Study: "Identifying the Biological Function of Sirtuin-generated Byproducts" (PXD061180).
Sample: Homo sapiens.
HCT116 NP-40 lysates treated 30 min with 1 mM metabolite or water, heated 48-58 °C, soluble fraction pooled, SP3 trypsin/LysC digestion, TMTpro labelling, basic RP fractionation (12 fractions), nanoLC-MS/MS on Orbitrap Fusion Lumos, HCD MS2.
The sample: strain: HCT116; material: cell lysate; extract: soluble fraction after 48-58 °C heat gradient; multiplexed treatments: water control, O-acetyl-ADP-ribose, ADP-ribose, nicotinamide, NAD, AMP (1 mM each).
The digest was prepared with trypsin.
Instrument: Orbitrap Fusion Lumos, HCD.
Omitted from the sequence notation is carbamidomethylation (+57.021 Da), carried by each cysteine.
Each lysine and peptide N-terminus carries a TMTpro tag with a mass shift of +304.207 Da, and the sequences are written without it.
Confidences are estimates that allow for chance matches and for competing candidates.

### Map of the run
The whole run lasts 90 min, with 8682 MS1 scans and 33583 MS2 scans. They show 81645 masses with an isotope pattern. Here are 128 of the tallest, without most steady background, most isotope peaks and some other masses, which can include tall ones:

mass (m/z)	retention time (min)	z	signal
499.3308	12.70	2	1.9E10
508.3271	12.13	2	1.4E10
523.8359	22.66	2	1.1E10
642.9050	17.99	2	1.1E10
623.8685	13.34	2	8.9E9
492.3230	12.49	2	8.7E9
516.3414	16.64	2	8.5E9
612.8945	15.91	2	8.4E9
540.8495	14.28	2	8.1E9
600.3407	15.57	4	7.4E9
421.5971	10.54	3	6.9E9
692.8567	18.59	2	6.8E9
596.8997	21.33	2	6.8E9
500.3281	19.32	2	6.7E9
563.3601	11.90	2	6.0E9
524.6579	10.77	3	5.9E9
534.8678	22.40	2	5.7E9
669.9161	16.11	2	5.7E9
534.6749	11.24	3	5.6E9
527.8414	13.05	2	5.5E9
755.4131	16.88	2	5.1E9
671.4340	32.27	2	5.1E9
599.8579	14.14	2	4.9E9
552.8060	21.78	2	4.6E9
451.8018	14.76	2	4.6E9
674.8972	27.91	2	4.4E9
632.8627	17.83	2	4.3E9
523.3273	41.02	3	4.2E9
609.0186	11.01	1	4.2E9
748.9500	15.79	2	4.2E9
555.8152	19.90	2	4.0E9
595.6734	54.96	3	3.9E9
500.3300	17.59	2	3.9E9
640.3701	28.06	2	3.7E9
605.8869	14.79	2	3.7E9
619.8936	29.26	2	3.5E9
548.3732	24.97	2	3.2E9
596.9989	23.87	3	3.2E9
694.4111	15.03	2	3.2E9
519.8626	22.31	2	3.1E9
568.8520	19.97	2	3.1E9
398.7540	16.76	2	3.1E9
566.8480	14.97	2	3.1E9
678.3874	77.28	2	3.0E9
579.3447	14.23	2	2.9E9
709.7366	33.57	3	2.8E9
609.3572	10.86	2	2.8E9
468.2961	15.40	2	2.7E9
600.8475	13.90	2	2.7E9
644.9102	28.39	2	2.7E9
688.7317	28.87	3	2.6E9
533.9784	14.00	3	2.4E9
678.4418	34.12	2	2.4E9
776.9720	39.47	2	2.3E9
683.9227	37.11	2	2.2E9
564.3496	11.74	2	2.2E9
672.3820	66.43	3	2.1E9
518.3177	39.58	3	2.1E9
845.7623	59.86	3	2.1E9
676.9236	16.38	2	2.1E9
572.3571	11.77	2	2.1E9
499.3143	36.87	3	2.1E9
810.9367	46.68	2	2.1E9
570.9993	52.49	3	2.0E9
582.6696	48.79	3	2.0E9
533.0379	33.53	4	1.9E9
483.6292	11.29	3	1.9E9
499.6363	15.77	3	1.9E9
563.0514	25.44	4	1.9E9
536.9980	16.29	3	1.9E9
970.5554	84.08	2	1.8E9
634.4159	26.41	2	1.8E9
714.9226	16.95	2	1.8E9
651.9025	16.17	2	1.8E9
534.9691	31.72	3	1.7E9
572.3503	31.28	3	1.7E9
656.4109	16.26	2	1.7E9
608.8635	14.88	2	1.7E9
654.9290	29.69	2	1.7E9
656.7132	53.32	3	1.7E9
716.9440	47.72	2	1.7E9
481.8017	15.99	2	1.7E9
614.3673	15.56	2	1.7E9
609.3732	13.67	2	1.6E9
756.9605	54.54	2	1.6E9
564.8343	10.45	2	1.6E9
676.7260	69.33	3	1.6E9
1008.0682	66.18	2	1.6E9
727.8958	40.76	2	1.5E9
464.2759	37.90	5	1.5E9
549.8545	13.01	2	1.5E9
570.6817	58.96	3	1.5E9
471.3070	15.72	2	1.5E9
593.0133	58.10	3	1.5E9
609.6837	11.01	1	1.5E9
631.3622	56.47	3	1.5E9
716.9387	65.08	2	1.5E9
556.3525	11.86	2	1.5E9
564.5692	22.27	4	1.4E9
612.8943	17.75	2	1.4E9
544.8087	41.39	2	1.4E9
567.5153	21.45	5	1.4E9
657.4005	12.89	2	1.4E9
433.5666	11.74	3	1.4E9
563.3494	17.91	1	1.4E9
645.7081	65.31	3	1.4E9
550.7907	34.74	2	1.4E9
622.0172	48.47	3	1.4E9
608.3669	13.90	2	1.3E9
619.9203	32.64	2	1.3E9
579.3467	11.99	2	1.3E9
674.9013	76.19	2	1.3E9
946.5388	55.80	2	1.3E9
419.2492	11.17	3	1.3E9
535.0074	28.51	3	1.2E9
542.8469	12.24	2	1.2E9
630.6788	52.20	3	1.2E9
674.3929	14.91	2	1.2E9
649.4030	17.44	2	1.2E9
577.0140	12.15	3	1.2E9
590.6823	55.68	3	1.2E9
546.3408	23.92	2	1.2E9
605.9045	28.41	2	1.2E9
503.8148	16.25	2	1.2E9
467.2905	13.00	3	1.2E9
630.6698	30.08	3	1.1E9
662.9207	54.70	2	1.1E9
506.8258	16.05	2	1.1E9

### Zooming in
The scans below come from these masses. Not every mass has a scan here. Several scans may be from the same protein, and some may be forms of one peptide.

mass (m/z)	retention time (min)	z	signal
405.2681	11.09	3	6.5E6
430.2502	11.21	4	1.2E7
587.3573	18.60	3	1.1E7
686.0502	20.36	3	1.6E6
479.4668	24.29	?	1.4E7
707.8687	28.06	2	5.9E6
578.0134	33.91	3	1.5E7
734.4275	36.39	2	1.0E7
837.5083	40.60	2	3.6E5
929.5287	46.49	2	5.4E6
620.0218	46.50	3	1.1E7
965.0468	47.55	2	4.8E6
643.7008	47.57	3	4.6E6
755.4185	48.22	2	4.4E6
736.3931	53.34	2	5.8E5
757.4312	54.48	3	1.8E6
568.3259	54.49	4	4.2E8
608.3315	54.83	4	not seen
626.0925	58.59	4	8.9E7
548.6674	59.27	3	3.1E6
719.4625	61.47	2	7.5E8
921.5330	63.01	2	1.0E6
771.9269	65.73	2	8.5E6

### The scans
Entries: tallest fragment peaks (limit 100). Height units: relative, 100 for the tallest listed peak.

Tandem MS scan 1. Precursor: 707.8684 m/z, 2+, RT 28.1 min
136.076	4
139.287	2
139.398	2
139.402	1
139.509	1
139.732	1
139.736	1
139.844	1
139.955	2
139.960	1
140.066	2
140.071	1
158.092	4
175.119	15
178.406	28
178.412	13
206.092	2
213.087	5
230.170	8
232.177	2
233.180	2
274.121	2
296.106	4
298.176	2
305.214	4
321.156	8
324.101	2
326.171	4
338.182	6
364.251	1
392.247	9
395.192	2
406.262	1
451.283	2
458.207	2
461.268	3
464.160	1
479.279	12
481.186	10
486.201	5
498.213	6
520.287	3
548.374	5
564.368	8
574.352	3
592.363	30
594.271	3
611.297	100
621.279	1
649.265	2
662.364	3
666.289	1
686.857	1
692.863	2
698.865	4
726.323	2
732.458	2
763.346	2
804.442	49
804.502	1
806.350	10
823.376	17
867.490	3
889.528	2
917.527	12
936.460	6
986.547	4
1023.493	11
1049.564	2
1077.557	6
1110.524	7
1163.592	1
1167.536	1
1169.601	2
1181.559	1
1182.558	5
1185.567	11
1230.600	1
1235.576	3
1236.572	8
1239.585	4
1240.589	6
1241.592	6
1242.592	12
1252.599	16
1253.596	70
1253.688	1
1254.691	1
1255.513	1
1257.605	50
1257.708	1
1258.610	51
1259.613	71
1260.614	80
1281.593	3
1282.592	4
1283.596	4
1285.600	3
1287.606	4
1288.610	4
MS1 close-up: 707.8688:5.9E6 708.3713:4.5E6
Likeliest peptide: SSLPDICYR
Estimated confidence: 0.99
Marked peaks: 136.076 (Y immonium); 158.092 (y1-NH3); 175.119 (y1); 298.176 (SLP internal); 305.214 (cleaved tag); 321.156 (y2-NH3); 326.171 (LPD internal); 338.182 (y2); 364.251 (a1); 392.247 (b1); 451.283 (a2); 461.268 (b2-H2O); 479.279 (b2); 481.186 (y3-NH3); 486.201 (PDIC internal); 498.213 (y3); 564.368 (a3); 574.352 (b3-H2O); 592.363 (b3); 594.271 (y4-NH3); 611.297 (y4); 649.265 (PDICY internal); 698.865 (precursor-H2O++); 726.323 (y5); 804.442 (b5); 806.350 (y6-NH3); 823.376 (y6); 889.528 (a6); 917.527 (b6); 936.460 (y7); 1023.493 (y8); 1049.564 (a7); 1077.557 (b7)

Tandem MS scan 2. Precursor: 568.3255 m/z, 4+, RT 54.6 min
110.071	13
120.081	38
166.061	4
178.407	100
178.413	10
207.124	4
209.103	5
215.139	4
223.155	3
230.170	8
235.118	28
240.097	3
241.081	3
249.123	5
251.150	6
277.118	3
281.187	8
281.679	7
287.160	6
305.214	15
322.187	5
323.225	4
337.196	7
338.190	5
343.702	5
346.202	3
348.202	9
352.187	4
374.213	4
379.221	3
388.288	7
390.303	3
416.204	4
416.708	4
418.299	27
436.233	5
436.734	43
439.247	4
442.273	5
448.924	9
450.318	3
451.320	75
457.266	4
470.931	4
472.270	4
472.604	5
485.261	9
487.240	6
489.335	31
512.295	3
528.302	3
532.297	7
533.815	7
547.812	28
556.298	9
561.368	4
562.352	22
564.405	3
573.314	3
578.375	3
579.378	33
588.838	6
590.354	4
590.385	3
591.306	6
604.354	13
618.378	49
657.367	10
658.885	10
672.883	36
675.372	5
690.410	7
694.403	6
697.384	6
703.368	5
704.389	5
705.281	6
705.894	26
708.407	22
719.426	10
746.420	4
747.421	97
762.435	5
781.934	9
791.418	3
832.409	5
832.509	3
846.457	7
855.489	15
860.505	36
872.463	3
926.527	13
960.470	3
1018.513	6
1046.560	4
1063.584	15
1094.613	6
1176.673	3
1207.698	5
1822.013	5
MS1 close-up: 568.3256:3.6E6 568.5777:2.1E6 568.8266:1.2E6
Likeliest peptide: LAEELPHIHAFEQK
Estimated confidence: 0.99
Marked peaks: 110.071 (H immonium); 120.081 (F immonium); 207.124 (PH-CO internal); 209.103 (HA internal); 223.155 (HI-CO internal); 235.118 (PH internal); 249.123 (FE-CO internal); 251.150 (HI internal); 277.118 (FE internal); 281.679 (y2-NH3++); 305.214 (cleaved tag); 322.187 (IHA internal); 346.202 (y3-NH3++); 348.202 (LPH internal); 390.303 (a1); 418.299 (b1); 448.924 (b9+++); 451.320 (y1); 470.931 (y9+++); 472.604 (b10+++); 485.261 (PHIH internal); 489.335 (b2); 532.297 (y6++); 547.812 (b7++); 556.298 (PHIHA internal); 561.368 (y2-H2O); 562.352 (y2-NH3); 579.378 (y2); 588.838 (y7++); 590.385 (a3); 604.354 (b8++); 618.378 (b3); 657.367 (y8++); 672.883 (b9++); 690.410 (y3-H2O); 697.384 (y9-NH3++); 703.368 (PHIHAF internal); 705.894 (y9++); 719.426 (a4); 747.421 (b4); 762.435 (y10++); 781.934 (b11++); 832.509 (a5); 846.457 (b12++); 855.489 (y4); 860.505 (b5); 926.527 (y5); 1046.560 (y6-NH3); 1063.584 (y6); 1094.613 (b7); 1176.673 (y7); 1207.698 (b8)

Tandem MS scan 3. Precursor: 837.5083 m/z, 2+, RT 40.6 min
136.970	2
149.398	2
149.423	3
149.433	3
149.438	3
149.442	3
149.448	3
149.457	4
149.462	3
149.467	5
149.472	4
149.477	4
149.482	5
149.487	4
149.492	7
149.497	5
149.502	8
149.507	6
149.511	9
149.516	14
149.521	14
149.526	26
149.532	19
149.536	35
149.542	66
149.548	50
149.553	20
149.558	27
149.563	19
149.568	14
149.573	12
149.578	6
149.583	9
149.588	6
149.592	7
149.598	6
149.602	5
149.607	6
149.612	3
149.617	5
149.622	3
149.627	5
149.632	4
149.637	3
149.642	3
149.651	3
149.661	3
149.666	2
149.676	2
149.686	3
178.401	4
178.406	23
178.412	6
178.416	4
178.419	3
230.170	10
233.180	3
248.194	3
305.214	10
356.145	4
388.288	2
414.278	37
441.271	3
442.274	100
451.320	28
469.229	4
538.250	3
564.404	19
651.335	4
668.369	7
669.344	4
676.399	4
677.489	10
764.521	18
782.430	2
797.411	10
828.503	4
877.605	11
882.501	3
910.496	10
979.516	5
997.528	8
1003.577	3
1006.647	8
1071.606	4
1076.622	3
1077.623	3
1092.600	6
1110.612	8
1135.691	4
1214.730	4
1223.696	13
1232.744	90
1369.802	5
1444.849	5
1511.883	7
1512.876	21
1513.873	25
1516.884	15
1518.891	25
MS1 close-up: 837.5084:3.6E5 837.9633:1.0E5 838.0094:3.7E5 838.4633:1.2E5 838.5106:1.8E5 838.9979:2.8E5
Likeliest peptide: HPEELSLLK
Estimated confidence: 0.99
Marked peaks: 305.214 (cleaved tag); 356.145 (PEE internal); 414.278 (a1); 442.274 (b1); 451.320 (y1); 469.229 (PEEL internal); 564.404 (y2); 668.369 (b3); 669.344 (PEELSL internal); 677.489 (y3); 764.521 (y4); 797.411 (b4); 828.503 (precursor-H2O++); 877.605 (y5); 882.501 (a5); 910.496 (b5); 979.516 (b6-H2O); 997.528 (b6); 1006.647 (y6); 1092.600 (b7-H2O); 1110.612 (b7); 1135.691 (y7); 1214.730 (y8-H2O); 1223.696 (b8); 1232.744 (y8)

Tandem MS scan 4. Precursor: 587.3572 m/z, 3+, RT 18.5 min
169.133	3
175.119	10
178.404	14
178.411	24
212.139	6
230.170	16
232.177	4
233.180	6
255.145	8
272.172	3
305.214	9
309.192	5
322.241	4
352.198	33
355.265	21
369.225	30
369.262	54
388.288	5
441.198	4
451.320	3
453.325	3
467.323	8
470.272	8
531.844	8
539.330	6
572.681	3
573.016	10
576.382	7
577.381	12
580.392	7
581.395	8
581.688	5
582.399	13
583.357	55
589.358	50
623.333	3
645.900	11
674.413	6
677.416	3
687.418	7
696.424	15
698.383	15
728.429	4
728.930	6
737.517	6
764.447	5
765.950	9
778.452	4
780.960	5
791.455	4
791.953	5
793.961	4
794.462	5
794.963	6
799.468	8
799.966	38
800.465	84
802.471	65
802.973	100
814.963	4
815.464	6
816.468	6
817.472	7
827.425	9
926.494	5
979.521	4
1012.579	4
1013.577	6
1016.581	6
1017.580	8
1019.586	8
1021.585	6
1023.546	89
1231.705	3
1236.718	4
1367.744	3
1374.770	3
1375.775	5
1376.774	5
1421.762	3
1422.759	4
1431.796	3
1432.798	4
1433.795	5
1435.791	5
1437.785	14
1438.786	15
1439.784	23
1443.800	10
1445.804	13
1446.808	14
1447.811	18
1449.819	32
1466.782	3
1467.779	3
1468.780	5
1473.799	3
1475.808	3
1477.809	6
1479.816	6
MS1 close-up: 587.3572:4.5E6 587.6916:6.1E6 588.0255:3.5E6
Likeliest peptide: KPVEDITPPR
Estimated confidence: 0.99
Marked peaks: 175.119 (y1); 255.145 (y2-NH3); 272.172 (y2); 305.214 (cleaved tag); 352.198 (y3-NH3); 369.225 (y3); 369.262 (b1++); 441.198 (PVED internal); 467.323 (b3++); 470.272 (y4); 531.844 (b4++); 583.357 (y5); 589.358 (b5++); 645.900 (b6++); 687.418 (b7-H2O++); 696.424 (b7++); 698.383 (y6); 737.517 (b1); 827.425 (y7); 926.494 (y8); 1023.546 (y9)

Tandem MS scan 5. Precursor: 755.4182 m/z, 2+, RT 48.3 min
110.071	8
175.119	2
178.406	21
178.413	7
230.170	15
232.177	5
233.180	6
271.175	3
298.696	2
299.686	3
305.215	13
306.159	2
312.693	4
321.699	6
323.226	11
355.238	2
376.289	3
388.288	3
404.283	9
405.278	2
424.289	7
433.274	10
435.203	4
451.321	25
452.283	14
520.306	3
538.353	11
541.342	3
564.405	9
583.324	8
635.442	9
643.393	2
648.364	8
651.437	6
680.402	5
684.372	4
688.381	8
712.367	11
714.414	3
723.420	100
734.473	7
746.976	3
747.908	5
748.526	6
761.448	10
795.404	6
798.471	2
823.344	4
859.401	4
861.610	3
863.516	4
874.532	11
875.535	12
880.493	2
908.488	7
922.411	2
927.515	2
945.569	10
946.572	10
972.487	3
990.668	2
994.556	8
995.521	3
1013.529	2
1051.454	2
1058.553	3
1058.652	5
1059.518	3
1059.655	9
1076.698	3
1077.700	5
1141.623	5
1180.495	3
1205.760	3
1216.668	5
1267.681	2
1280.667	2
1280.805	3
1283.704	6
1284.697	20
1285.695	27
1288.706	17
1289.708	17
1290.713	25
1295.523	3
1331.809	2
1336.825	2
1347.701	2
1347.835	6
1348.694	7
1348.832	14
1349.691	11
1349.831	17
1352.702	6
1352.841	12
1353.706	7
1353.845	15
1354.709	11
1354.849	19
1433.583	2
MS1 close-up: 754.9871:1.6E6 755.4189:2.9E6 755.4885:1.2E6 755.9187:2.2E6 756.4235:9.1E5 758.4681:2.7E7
Likeliest peptide: FMEM[Oxidation]LSK
Estimated confidence: 0.90
Marked peaks: 305.215 (cleaved tag); 424.289 (a1); 451.321 (y1); 452.283 (b1); 538.353 (y2); 583.324 (b2); 651.437 (y3); 684.372 (a3); 712.367 (b3); 723.420 (precursor-CH4SO++); 734.473 (y4-CH4SO); 795.404 (b4-CH4SO); 798.471 (y4); 859.401 (b4); 863.516 (y5-CH4SO); 908.488 (b5-CH4SO); 927.515 (y5); 972.487 (b5); 994.556 (y6-CH4SO); 995.521 (b6-CH4SO); 1058.553 (y6); 1059.518 (b6)

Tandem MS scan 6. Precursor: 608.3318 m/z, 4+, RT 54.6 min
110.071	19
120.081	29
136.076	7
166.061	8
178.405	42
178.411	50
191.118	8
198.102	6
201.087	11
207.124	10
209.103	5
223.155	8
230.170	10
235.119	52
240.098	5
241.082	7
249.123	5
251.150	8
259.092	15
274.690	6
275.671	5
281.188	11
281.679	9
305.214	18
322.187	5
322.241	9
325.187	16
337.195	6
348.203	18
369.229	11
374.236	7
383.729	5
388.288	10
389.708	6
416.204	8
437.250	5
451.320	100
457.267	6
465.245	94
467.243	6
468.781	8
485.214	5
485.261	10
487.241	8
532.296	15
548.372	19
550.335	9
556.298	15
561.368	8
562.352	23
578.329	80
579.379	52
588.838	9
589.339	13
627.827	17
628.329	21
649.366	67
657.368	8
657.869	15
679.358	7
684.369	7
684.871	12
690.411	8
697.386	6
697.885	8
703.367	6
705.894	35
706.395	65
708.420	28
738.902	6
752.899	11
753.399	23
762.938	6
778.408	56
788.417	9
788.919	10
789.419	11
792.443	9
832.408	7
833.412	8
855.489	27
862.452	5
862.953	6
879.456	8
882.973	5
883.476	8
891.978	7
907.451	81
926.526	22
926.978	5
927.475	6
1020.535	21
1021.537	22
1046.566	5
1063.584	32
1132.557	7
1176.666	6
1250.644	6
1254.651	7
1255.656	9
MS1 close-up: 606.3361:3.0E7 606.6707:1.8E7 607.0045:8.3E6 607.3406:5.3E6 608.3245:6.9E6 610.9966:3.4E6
Against scan 2, the neutral mass is about 160.03 Da heavier. The peaks in common include scan 2's y4, y5, y6, y6++, y7, y7++, y8++ and y9++. Shifted by that mass: that scan's b1 to 578.329 (b2 here), b2 to 649.366 (b3 here), b3 to 778.408 (b4 here), b4 to 907.451 (b5 here), b5 to 1020.535 (b6 here).
Likeliest peptide: CLAEELPHIHAFEQK
Estimated confidence: 0.99
Marked peaks: 110.071 (H immonium); 120.081 (F immonium); 201.087 (AE internal); 207.124 (PH-CO internal); 209.103 (HA internal); 223.155 (HI-CO internal); 235.119 (PH internal); 241.082 (EE-H2O internal); 251.150 (HI internal); 259.092 (EE internal); 281.679 (y2-NH3++); 305.214 (cleaved tag); 322.187 (IHA internal); 348.203 (LPH internal); 437.250 (a1); 451.320 (y1); 465.245 (b1); 485.214 (HAFE internal); 485.261 (PHIH internal); 532.296 (y6++); 550.335 (a2); 556.298 (PHIHA internal); 561.368 (y2-H2O); 562.352 (y2-NH3); 578.329 (b2); 579.379 (y2); 588.838 (y7++); 589.339 (y7++ iso1); 627.827 (b8++); 628.329 (b8++ iso1); 649.366 (b3); 657.368 (y8++); 684.369 (b9++); 690.411 (y3-H2O); 697.386 (y9-NH3++); 697.885 (y9-NH3++ iso1); 703.367 (PHIHAF internal); 705.894 (y9++); 708.420 (y3); 752.899 (b10++); 778.408 (b4); 788.417 (b11++); 788.919 (b11++ iso1); 789.419 (b11++ iso2); 855.489 (y4); 879.456 (a5); 882.973 (y12-NH3++); 883.476 (y12-NH3++ iso1); 907.451 (b5); 926.526 (y5); 1020.535 (b6); 1021.537 (b6 iso1); 1046.566 (y6-NH3); 1063.584 (y6); 1176.666 (y7); 1254.651 (b8); 1255.656 (b8 iso1)

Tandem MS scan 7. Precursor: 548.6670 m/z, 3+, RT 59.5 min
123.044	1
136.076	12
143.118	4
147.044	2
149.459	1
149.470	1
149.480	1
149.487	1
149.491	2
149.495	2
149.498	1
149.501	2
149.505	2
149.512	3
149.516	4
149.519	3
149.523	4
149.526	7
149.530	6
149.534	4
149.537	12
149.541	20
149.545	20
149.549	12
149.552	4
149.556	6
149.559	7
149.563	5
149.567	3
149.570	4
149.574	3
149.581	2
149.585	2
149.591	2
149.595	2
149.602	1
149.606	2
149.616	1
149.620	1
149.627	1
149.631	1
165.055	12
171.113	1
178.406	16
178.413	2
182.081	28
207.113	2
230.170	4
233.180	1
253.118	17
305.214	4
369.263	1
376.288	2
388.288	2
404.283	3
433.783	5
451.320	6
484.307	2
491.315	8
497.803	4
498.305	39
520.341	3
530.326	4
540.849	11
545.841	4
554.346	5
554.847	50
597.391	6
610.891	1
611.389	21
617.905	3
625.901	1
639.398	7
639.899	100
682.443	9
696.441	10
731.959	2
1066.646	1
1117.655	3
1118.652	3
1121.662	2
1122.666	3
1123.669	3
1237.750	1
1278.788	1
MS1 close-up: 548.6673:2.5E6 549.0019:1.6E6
Likeliest peptide: KEELIGIAY
Estimated confidence: 0.99
Marked peaks: 136.076 (Y immonium); 143.118 (IG-CO internal); 171.113 (IG internal); 182.081 (y1); 253.118 (y2); 305.214 (cleaved tag); 369.263 (b1++); 433.783 (b2++); 498.305 (b3++); 545.841 (b4-H2O++); 554.847 (b4++); 611.389 (b5++); 639.899 (b6++); 696.441 (b7++); 731.959 (b8++); 1278.788 (b6)

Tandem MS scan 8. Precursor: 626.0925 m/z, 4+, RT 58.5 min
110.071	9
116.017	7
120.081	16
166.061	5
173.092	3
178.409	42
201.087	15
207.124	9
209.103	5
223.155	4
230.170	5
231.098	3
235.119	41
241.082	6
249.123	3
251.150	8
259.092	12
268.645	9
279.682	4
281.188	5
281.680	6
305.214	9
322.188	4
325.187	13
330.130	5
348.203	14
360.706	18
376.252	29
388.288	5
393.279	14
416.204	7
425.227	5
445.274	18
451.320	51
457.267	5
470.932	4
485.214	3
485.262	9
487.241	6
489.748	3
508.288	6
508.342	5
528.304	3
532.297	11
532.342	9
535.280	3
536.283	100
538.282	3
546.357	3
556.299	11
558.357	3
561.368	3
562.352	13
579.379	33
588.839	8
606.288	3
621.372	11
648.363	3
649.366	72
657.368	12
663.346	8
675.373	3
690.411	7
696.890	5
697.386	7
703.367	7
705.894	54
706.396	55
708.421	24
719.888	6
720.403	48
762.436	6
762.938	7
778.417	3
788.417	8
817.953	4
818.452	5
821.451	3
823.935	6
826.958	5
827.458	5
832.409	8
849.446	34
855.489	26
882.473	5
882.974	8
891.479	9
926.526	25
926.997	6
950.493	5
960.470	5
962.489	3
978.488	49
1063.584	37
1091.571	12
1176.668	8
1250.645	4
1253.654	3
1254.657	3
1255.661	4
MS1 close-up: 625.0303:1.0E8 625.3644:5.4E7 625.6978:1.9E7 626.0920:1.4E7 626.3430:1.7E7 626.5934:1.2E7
Against scan 6, this peptide measures about 71.04 Da heavier. Recurring here: that scan's y4, y5, y6, y6++, y7, y7++, y8++ and y9++. Shifted by that mass: scan 6's b1 to 536.283 (b2 here), b2 to 649.366 (b3 here), b3 to 720.403 (b4 here), b4 to 849.446 (b5 here), b5 to 978.488 (b6 here).
Likeliest peptide: ACLAEELPHIHAFEQK
Estimated confidence: 0.99
Marked peaks: 110.071 (H immonium); 120.081 (F immonium); 173.092 (AE-CO internal); 201.087 (AE internal); 207.124 (PH-CO internal); 209.103 (HA internal); 223.155 (HI-CO internal); 231.098 (EE-CO internal); 235.119 (PH internal); 241.082 (EE-H2O internal); 251.150 (HI internal); 259.092 (EE internal); 281.680 (y2-NH3++); 305.214 (cleaved tag); 322.188 (IHA internal); 330.130 (AEE internal); 348.203 (LPH internal); 376.252 (b1); 451.320 (y1); 470.932 (y9+++); 485.214 (HAFE internal); 485.262 (PHIH internal); 508.288 (a2); 532.297 (y6++); 536.283 (b2); 556.299 (PHIHA internal); 561.368 (y2-H2O); 562.352 (y2-NH3); 579.379 (y2); 588.839 (y7++); 621.372 (a3); 648.363 (y8-H2O++); 649.366 (b3); 657.368 (y8++); 663.346 (b9++); 690.411 (y3-H2O); 696.890 (y9-H2O++); 697.386 (y9-NH3++); 703.367 (PHIHAF internal); 705.894 (y9++); 706.396 (y9++ iso1); 708.421 (y3); 719.888 (b10++); 720.403 (b4); 762.436 (y10++); 762.938 (y10++ iso1); 788.417 (b11++); 817.953 (y11-H2O++); 818.452 (y11-NH3++); 821.451 (a5); 823.935 (b12++); 826.958 (y11++); 827.458 (y11++ iso1); 849.446 (b5); 855.489 (y4); 882.473 (y12-H2O++); 882.974 (y12-NH3++); 891.479 (y12++); 926.526 (y5); 926.997 (y13++); 950.493 (a6); 960.470 (b6-H2O); 978.488 (b6); 1063.584 (y6); 1091.571 (b7); 1176.668 (y7)

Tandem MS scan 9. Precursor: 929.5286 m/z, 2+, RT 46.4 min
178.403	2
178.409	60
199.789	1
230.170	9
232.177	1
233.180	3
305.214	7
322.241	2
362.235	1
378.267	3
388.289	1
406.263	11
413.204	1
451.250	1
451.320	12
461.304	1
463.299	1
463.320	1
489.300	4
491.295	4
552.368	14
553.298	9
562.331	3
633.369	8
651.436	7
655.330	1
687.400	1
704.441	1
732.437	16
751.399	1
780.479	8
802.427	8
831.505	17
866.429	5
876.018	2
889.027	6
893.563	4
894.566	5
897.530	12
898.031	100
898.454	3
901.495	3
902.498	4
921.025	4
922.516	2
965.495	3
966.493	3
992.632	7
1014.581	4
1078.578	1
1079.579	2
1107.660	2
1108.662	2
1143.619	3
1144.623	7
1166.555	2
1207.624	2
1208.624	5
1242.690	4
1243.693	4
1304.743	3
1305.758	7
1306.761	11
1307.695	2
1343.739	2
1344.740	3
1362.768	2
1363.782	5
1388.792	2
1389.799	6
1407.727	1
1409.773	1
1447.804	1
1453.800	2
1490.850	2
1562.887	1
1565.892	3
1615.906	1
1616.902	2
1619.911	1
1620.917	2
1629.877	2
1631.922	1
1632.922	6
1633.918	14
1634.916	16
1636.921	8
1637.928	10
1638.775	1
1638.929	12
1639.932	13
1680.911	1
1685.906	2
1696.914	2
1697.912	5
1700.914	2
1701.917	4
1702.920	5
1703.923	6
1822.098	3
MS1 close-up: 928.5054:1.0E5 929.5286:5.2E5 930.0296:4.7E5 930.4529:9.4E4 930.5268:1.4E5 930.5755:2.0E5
Likeliest peptide: TM[Oxidation]PTDVLEVTK
Estimated confidence: 0.99
Marked peaks: 305.214 (cleaved tag); 378.267 (a1); 406.263 (b1); 451.320 (y1); 489.300 (b2-CH4SO); 552.368 (y2); 553.298 (b2); 651.436 (y3); 687.400 (b4-CH4SO); 751.399 (b4); 780.479 (y4); 802.427 (b5-CH4SO); 866.429 (b5); 893.563 (y5); 894.566 (y5 iso1); 897.530 (precursor-CH4SO++); 901.495 (b6-CH4SO); 902.498 (b6-CH4SO iso1); 965.495 (b6); 966.493 (b6 iso1); 992.632 (y6); 1014.581 (b7-CH4SO); 1078.578 (b7); 1107.660 (y7); 1108.662 (y7 iso1); 1143.619 (b8-CH4SO); 1207.624 (b8); 1242.690 (b9-CH4SO); 1243.693 (b9-CH4SO iso1); 1305.758 (y9); 1343.739 (b10-CH4SO); 1388.792 (y10-CH4SO); 1407.727 (b10)

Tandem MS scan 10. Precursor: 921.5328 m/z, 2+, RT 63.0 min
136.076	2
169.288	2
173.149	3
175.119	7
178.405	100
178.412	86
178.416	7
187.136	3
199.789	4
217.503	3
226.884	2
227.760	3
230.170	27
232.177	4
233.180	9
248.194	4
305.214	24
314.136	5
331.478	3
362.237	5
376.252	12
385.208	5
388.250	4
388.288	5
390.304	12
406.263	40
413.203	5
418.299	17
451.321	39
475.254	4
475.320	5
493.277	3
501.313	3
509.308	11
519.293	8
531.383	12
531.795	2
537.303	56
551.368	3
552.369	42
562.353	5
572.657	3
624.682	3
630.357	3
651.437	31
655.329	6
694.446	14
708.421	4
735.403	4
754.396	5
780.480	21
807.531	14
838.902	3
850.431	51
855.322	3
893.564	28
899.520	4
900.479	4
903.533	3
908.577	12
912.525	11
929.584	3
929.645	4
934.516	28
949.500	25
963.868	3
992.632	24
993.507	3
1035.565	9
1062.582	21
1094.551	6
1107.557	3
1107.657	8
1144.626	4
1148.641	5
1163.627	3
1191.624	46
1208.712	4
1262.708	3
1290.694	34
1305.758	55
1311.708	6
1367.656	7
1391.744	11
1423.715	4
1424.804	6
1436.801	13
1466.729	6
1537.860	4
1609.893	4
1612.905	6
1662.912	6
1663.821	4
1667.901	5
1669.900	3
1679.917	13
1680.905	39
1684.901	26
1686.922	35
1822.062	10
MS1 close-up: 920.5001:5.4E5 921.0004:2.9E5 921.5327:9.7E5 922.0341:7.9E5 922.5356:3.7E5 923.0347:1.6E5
Against scan 9, the neutral mass is about 15.99 Da lighter. Recurring here: scan 9's y1, y2, y3, y4, y5, y6, y7 and y9. Shifted by that mass: that scan's b2 to 537.303, b4 to 735.403, b5 to 850.431, b6 to 949.500, b7 to 1062.582.
Likeliest peptide: TMPTDVLEVTK
Estimated confidence: 0.99
Marked peaks: 305.214 (cleaved tag); 314.136 (PTD internal); 406.263 (b1); 413.203 (PTDV internal); 451.321 (y1); 509.308 (a2); 519.293 (b2-H2O); 537.303 (b2); 552.369 (y2); 651.437 (y3); 655.329 (PTDVLE internal); 735.403 (b4); 780.480 (y4); 850.431 (b5); 893.564 (y5); 912.525 (precursor-H2O++); 949.500 (b6); 992.632 (y6); 1062.582 (b7); 1107.657 (y7); 1163.627 (a8); 1191.624 (b8); 1208.712 (y8); 1262.708 (a9); 1290.694 (b9); 1305.758 (y9); 1391.744 (b10); 1436.801 (y10)

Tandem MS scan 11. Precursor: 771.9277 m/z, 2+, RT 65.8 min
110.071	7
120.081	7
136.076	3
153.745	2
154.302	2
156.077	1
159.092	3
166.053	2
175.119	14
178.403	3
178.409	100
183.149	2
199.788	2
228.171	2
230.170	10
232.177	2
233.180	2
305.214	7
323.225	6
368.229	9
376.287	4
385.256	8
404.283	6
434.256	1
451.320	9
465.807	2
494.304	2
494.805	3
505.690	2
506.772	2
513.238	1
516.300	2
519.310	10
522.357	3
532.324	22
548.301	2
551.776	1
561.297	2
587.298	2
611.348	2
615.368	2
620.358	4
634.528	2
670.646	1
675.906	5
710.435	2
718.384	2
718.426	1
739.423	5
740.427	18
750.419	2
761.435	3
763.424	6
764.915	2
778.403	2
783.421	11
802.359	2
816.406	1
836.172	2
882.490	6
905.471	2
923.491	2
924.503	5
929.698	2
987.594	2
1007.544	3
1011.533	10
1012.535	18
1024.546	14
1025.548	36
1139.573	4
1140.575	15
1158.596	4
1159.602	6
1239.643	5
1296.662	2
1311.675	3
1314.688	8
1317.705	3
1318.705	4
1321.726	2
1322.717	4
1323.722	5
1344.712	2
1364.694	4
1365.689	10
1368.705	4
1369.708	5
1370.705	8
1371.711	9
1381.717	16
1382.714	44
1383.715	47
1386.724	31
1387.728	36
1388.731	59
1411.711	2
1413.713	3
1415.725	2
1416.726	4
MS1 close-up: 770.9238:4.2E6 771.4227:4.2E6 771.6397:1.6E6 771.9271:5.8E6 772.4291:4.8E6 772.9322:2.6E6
Likeliest peptide: VDTYVEFPLR
Estimated confidence: 0.99
Marked peaks: 120.081 (F immonium); 136.076 (Y immonium); 175.119 (y1); 305.214 (cleaved tag); 368.229 (y3-NH3); 376.287 (a1); 385.256 (y3); 404.283 (b1); 519.310 (b2); 532.324 (y4); 620.358 (b3); 783.421 (b4); 882.490 (b5); 923.491 (y7); 1011.533 (b6); 1024.546 (y8); 1139.573 (y9); 1158.596 (b7)

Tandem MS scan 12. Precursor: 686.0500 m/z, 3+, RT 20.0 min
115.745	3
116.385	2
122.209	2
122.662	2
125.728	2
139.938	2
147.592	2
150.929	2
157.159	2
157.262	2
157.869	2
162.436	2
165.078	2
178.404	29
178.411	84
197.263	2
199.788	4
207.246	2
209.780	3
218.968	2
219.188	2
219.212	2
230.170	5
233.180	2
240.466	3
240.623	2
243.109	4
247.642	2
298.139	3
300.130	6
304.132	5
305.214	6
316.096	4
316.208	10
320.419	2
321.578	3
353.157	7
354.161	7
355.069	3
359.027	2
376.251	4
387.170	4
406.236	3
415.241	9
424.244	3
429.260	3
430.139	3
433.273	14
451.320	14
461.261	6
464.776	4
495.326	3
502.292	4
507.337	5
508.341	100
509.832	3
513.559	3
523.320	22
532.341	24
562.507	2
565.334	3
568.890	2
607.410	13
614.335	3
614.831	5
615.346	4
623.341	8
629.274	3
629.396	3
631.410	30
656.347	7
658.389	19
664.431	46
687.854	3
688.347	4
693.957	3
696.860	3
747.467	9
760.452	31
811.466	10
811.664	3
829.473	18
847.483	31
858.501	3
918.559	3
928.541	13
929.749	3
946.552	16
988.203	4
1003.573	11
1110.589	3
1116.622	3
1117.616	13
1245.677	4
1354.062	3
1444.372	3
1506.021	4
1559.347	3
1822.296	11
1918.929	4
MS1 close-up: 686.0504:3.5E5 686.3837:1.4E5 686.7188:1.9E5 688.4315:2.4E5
Likeliest peptide: QVVESVGNQM[Oxidation]GVGK
Estimated confidence: 0.99
Marked peaks: 243.109 (NQ internal); 300.130 (GNQ internal); 304.132 (M[Oxidation]GV internal); 305.214 (cleaved tag); 406.236 (y5++); 433.273 (b1); 451.320 (y1); 508.341 (y2); 532.341 (b2); 607.410 (y3); 631.410 (b3); 664.431 (y4); 747.467 (y5-CH4SO); 760.452 (b4); 811.466 (y5); 829.473 (b5-H2O); 847.483 (b5); 918.559 (a6); 928.541 (b6-H2O); 946.552 (b6); 1003.573 (b7); 1110.589 (y8); 1117.616 (b8); 1245.677 (b9)

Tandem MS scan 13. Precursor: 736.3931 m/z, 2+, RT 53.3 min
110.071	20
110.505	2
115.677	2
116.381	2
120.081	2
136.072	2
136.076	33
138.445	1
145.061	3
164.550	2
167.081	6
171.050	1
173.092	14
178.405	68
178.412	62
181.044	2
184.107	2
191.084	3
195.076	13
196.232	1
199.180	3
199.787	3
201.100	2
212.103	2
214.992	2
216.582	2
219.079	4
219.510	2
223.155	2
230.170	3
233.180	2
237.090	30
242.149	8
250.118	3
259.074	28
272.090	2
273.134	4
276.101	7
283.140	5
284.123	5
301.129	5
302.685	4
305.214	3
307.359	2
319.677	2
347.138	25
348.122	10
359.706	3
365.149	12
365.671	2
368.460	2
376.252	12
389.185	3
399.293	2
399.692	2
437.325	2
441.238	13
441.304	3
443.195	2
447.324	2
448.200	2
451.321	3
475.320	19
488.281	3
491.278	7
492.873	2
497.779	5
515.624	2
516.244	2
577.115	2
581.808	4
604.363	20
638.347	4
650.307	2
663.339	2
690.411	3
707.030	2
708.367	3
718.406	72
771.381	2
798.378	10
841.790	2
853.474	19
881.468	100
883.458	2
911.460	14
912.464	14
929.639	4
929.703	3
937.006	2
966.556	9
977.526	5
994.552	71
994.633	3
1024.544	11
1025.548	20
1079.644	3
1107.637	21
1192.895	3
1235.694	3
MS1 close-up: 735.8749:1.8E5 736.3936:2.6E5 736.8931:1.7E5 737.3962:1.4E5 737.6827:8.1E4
Likeliest peptide: AVENYLIQM[Oxidation]A
Estimated confidence: 0.99
Marked peaks: 136.076 (Y immonium); 173.092 (y2-CH4SO); 219.079 (y2-H2O); 237.090 (y2); 242.149 (IQ internal); 276.101 (QM[Oxidation] internal); 305.214 (cleaved tag); 347.138 (y3-H2O); 348.122 (y3-NH3); 365.149 (y3); 376.252 (b1); 389.185 (IQM[Oxidation] internal); 447.324 (a2); 475.320 (b2); 604.363 (b3); 690.411 (a4); 718.406 (b4); 853.474 (a5); 881.468 (b5); 966.556 (a6); 977.526 (b6-NH3); 994.552 (b6); 1079.644 (a7); 1107.637 (b7); 1235.694 (b8)

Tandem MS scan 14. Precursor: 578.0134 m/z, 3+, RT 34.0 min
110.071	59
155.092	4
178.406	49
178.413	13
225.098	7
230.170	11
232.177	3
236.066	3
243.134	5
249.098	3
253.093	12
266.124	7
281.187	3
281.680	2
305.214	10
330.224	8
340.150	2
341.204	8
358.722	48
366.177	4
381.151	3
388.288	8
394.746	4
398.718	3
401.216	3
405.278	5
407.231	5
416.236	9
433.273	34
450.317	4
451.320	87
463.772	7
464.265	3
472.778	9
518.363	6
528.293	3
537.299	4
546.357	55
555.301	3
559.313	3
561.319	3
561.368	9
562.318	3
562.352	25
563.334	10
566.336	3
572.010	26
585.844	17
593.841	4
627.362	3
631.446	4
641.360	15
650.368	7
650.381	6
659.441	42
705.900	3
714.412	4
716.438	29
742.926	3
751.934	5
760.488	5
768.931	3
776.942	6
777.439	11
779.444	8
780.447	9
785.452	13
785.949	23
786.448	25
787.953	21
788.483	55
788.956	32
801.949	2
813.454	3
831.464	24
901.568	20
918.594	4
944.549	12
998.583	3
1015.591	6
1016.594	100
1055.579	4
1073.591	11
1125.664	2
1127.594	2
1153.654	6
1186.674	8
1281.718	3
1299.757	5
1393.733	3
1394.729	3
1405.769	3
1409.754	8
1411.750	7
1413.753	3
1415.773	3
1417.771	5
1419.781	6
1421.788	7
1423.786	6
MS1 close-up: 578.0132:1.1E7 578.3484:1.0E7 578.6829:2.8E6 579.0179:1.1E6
Likeliest peptide: QLLFAEFQK
Estimated confidence: 0.95
Marked peaks: 281.680 (y2-NH3++); 305.214 (cleaved tag); 405.278 (a1); 433.273 (b1); 451.320 (y1); 463.772 (y5++); 518.363 (a2); 528.293 (y6-H2O++); 537.299 (y6++); 546.357 (b2); 561.368 (y2-H2O); 562.352 (y2-NH3); 572.010 (precursor-H2O+++); 593.841 (y7++); 631.446 (a3); 650.381 (y8++); 659.441 (b3); 1055.579 (y6-H2O); 1073.591 (y6); 1125.664 (a7); 1153.654 (b7); 1186.674 (y7); 1281.718 (b8); 1299.757 (y8)

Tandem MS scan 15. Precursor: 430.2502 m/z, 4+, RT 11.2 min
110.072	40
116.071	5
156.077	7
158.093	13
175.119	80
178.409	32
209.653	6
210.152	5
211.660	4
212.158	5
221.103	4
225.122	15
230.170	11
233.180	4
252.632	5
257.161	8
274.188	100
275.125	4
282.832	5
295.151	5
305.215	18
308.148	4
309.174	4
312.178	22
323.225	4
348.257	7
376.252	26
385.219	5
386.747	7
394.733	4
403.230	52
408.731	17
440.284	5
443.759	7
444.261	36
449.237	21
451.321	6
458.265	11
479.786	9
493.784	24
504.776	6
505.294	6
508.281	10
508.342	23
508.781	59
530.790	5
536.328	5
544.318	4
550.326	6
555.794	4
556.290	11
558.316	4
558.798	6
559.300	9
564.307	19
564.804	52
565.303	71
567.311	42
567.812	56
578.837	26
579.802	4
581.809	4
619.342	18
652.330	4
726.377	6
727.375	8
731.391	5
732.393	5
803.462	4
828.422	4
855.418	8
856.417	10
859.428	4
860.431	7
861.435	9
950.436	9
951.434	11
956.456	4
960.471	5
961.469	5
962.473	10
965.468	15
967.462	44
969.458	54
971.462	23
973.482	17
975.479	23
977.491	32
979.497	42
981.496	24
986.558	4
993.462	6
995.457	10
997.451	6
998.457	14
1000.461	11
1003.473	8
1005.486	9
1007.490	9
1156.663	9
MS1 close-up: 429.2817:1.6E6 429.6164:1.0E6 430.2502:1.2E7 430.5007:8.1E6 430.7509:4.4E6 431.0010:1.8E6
Likeliest peptide: RPEEVALGLHHR
Estimated confidence: 0.98
Marked peaks: 110.072 (H immonium); 158.093 (y1-NH3); 175.119 (y1); 225.122 (y3++); 295.151 (y2-NH3); 305.215 (cleaved tag); 312.178 (y2); 408.731 (b4++); 449.237 (y3); 458.265 (b5++); 493.784 (b6++); 550.326 (b7++); 578.837 (b8++); 619.342 (y5); 803.462 (y7); 986.558 (b6); 1156.663 (b8)

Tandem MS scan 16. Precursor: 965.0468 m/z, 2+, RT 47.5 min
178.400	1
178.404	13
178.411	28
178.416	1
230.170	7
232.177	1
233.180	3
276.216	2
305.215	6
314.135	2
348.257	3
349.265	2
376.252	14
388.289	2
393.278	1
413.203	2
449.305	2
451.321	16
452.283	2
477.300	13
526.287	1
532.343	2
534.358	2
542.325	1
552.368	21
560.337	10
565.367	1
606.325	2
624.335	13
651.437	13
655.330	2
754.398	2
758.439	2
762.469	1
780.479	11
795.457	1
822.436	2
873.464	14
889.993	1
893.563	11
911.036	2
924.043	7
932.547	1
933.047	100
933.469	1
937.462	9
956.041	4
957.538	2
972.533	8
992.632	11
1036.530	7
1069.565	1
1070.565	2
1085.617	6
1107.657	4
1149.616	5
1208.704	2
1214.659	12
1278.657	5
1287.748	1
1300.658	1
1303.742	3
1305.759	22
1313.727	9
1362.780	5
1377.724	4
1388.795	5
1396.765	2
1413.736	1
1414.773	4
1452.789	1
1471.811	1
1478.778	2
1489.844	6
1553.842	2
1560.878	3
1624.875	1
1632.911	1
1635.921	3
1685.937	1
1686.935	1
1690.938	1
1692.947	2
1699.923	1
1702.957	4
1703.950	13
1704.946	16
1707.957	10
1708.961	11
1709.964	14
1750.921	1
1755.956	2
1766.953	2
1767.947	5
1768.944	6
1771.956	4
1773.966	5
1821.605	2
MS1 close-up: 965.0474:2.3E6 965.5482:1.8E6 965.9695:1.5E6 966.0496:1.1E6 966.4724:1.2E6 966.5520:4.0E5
Compared with scan 9, the neutral mass is about 71.04 Da heavier. Recurring here: scan 9's y1, y2, y3, y4, y5, y6, y7 and y9. Shifted by that mass: that scan's b1 to 477.300 (b2 here), b2 to 624.335 (b3 here), b4 to 822.436 (b5 here), b5 to 937.462 (b6 here), b6 to 1036.530 (b7 here).
Likeliest peptide: ATM[Oxidation]PTDVLEVTK
Estimated confidence: 0.99
Marked peaks: 305.215 (cleaved tag); 314.135 (PTD internal); 348.257 (a1); 376.252 (b1); 413.203 (PTDV internal); 449.305 (a2); 451.321 (y1); 477.300 (b2); 526.287 (PTDVL internal); 534.358 (y2-H2O); 552.368 (y2); 560.337 (b3-CH4SO); 606.325 (b3-H2O); 624.335 (b3); 651.437 (y3); 655.330 (PTDVLE internal); 758.439 (b5-CH4SO); 762.469 (y4-H2O); 780.479 (y4); 822.436 (b5); 873.464 (b6-CH4SO); 893.563 (y5); 933.047 (precursor-CH4SO++); 937.462 (b6); 956.041 (precursor-H2O++); 972.533 (b7-CH4SO); 992.632 (y6); 1036.530 (b7); 1085.617 (b8-CH4SO); 1107.657 (y7); 1149.616 (b8); 1208.704 (y8); 1214.659 (b9-CH4SO); 1278.657 (b9); 1287.748 (y9-H2O); 1305.759 (y9); 1313.727 (b10-CH4SO); 1377.724 (b10); 1388.795 (y10-CH4SO); 1414.773 (b11-CH4SO); 1452.789 (y10); 1478.778 (b11); 1489.844 (y11-CH4SO); 1553.842 (y11)

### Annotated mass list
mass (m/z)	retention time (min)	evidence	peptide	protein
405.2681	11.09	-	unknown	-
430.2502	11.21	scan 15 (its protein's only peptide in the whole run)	RPEEVALGLHHR	CCDC51 (rests on one peptide)
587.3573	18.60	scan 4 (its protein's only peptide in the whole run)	KPVEDITPPR	TUBGCP2 (rests on one peptide)
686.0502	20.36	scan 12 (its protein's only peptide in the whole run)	QVVESVGNQM[Oxidation]GVGK	RIOK2 (rests on one peptide)
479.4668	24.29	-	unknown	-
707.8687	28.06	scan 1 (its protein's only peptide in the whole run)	SSLPDICYR	CNBP (rests on one peptide)
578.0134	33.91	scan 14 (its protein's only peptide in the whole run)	QLLFAEFQK	HDAC5 (rests on one peptide)
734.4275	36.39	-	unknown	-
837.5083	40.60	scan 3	HPEELSLLK	FERMT2
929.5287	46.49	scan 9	TM[Oxidation]PTDVLEVTK	EIF4A2
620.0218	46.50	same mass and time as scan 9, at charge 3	TM[Oxidation]PTDVLEVTK	EIF4A2
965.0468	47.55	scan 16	ATM[Oxidation]PTDVLEVTK	EIF4A2
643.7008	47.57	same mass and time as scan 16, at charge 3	ATM[Oxidation]PTDVLEVTK	EIF4A2
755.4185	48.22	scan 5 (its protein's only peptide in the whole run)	FMEM[Oxidation]LSK	AP1B1 (rests on one peptide)
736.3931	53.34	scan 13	AVENYLIQM[Oxidation]A	PDCD5
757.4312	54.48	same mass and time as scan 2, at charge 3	LAEELPHIHAFEQK	BOLA2
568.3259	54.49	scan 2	LAEELPHIHAFEQK	BOLA2
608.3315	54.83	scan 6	CLAEELPHIHAFEQK	BOLA2
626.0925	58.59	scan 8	ACLAEELPHIHAFEQK	BOLA2
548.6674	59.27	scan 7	KEELIGIAY	FERMT2
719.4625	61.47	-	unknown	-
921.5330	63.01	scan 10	TMPTDVLEVTK	EIF4A2
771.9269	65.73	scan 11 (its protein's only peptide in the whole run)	VDTYVEFPLR	USP3 (rests on one peptide)

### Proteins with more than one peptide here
- Scans 2, 6 and 8: 3 peptides of BolA-like protein 2 (BOLA2, Q9H3K6). These scans cover residues 58-73 of its 86 residues.
- Scans 3 and 7: 2 peptides of Fermitin family homolog 2 (FERMT2, Q96AC1). These scans cover residues 134-142 and 582-590 of its 680 residues.
- Scans 9, 10 and 16: 2 peptides of Eukaryotic initiation factor 4A-II (EIF4A2, Q14240). These scans cover residues 215-226 of its 407 residues.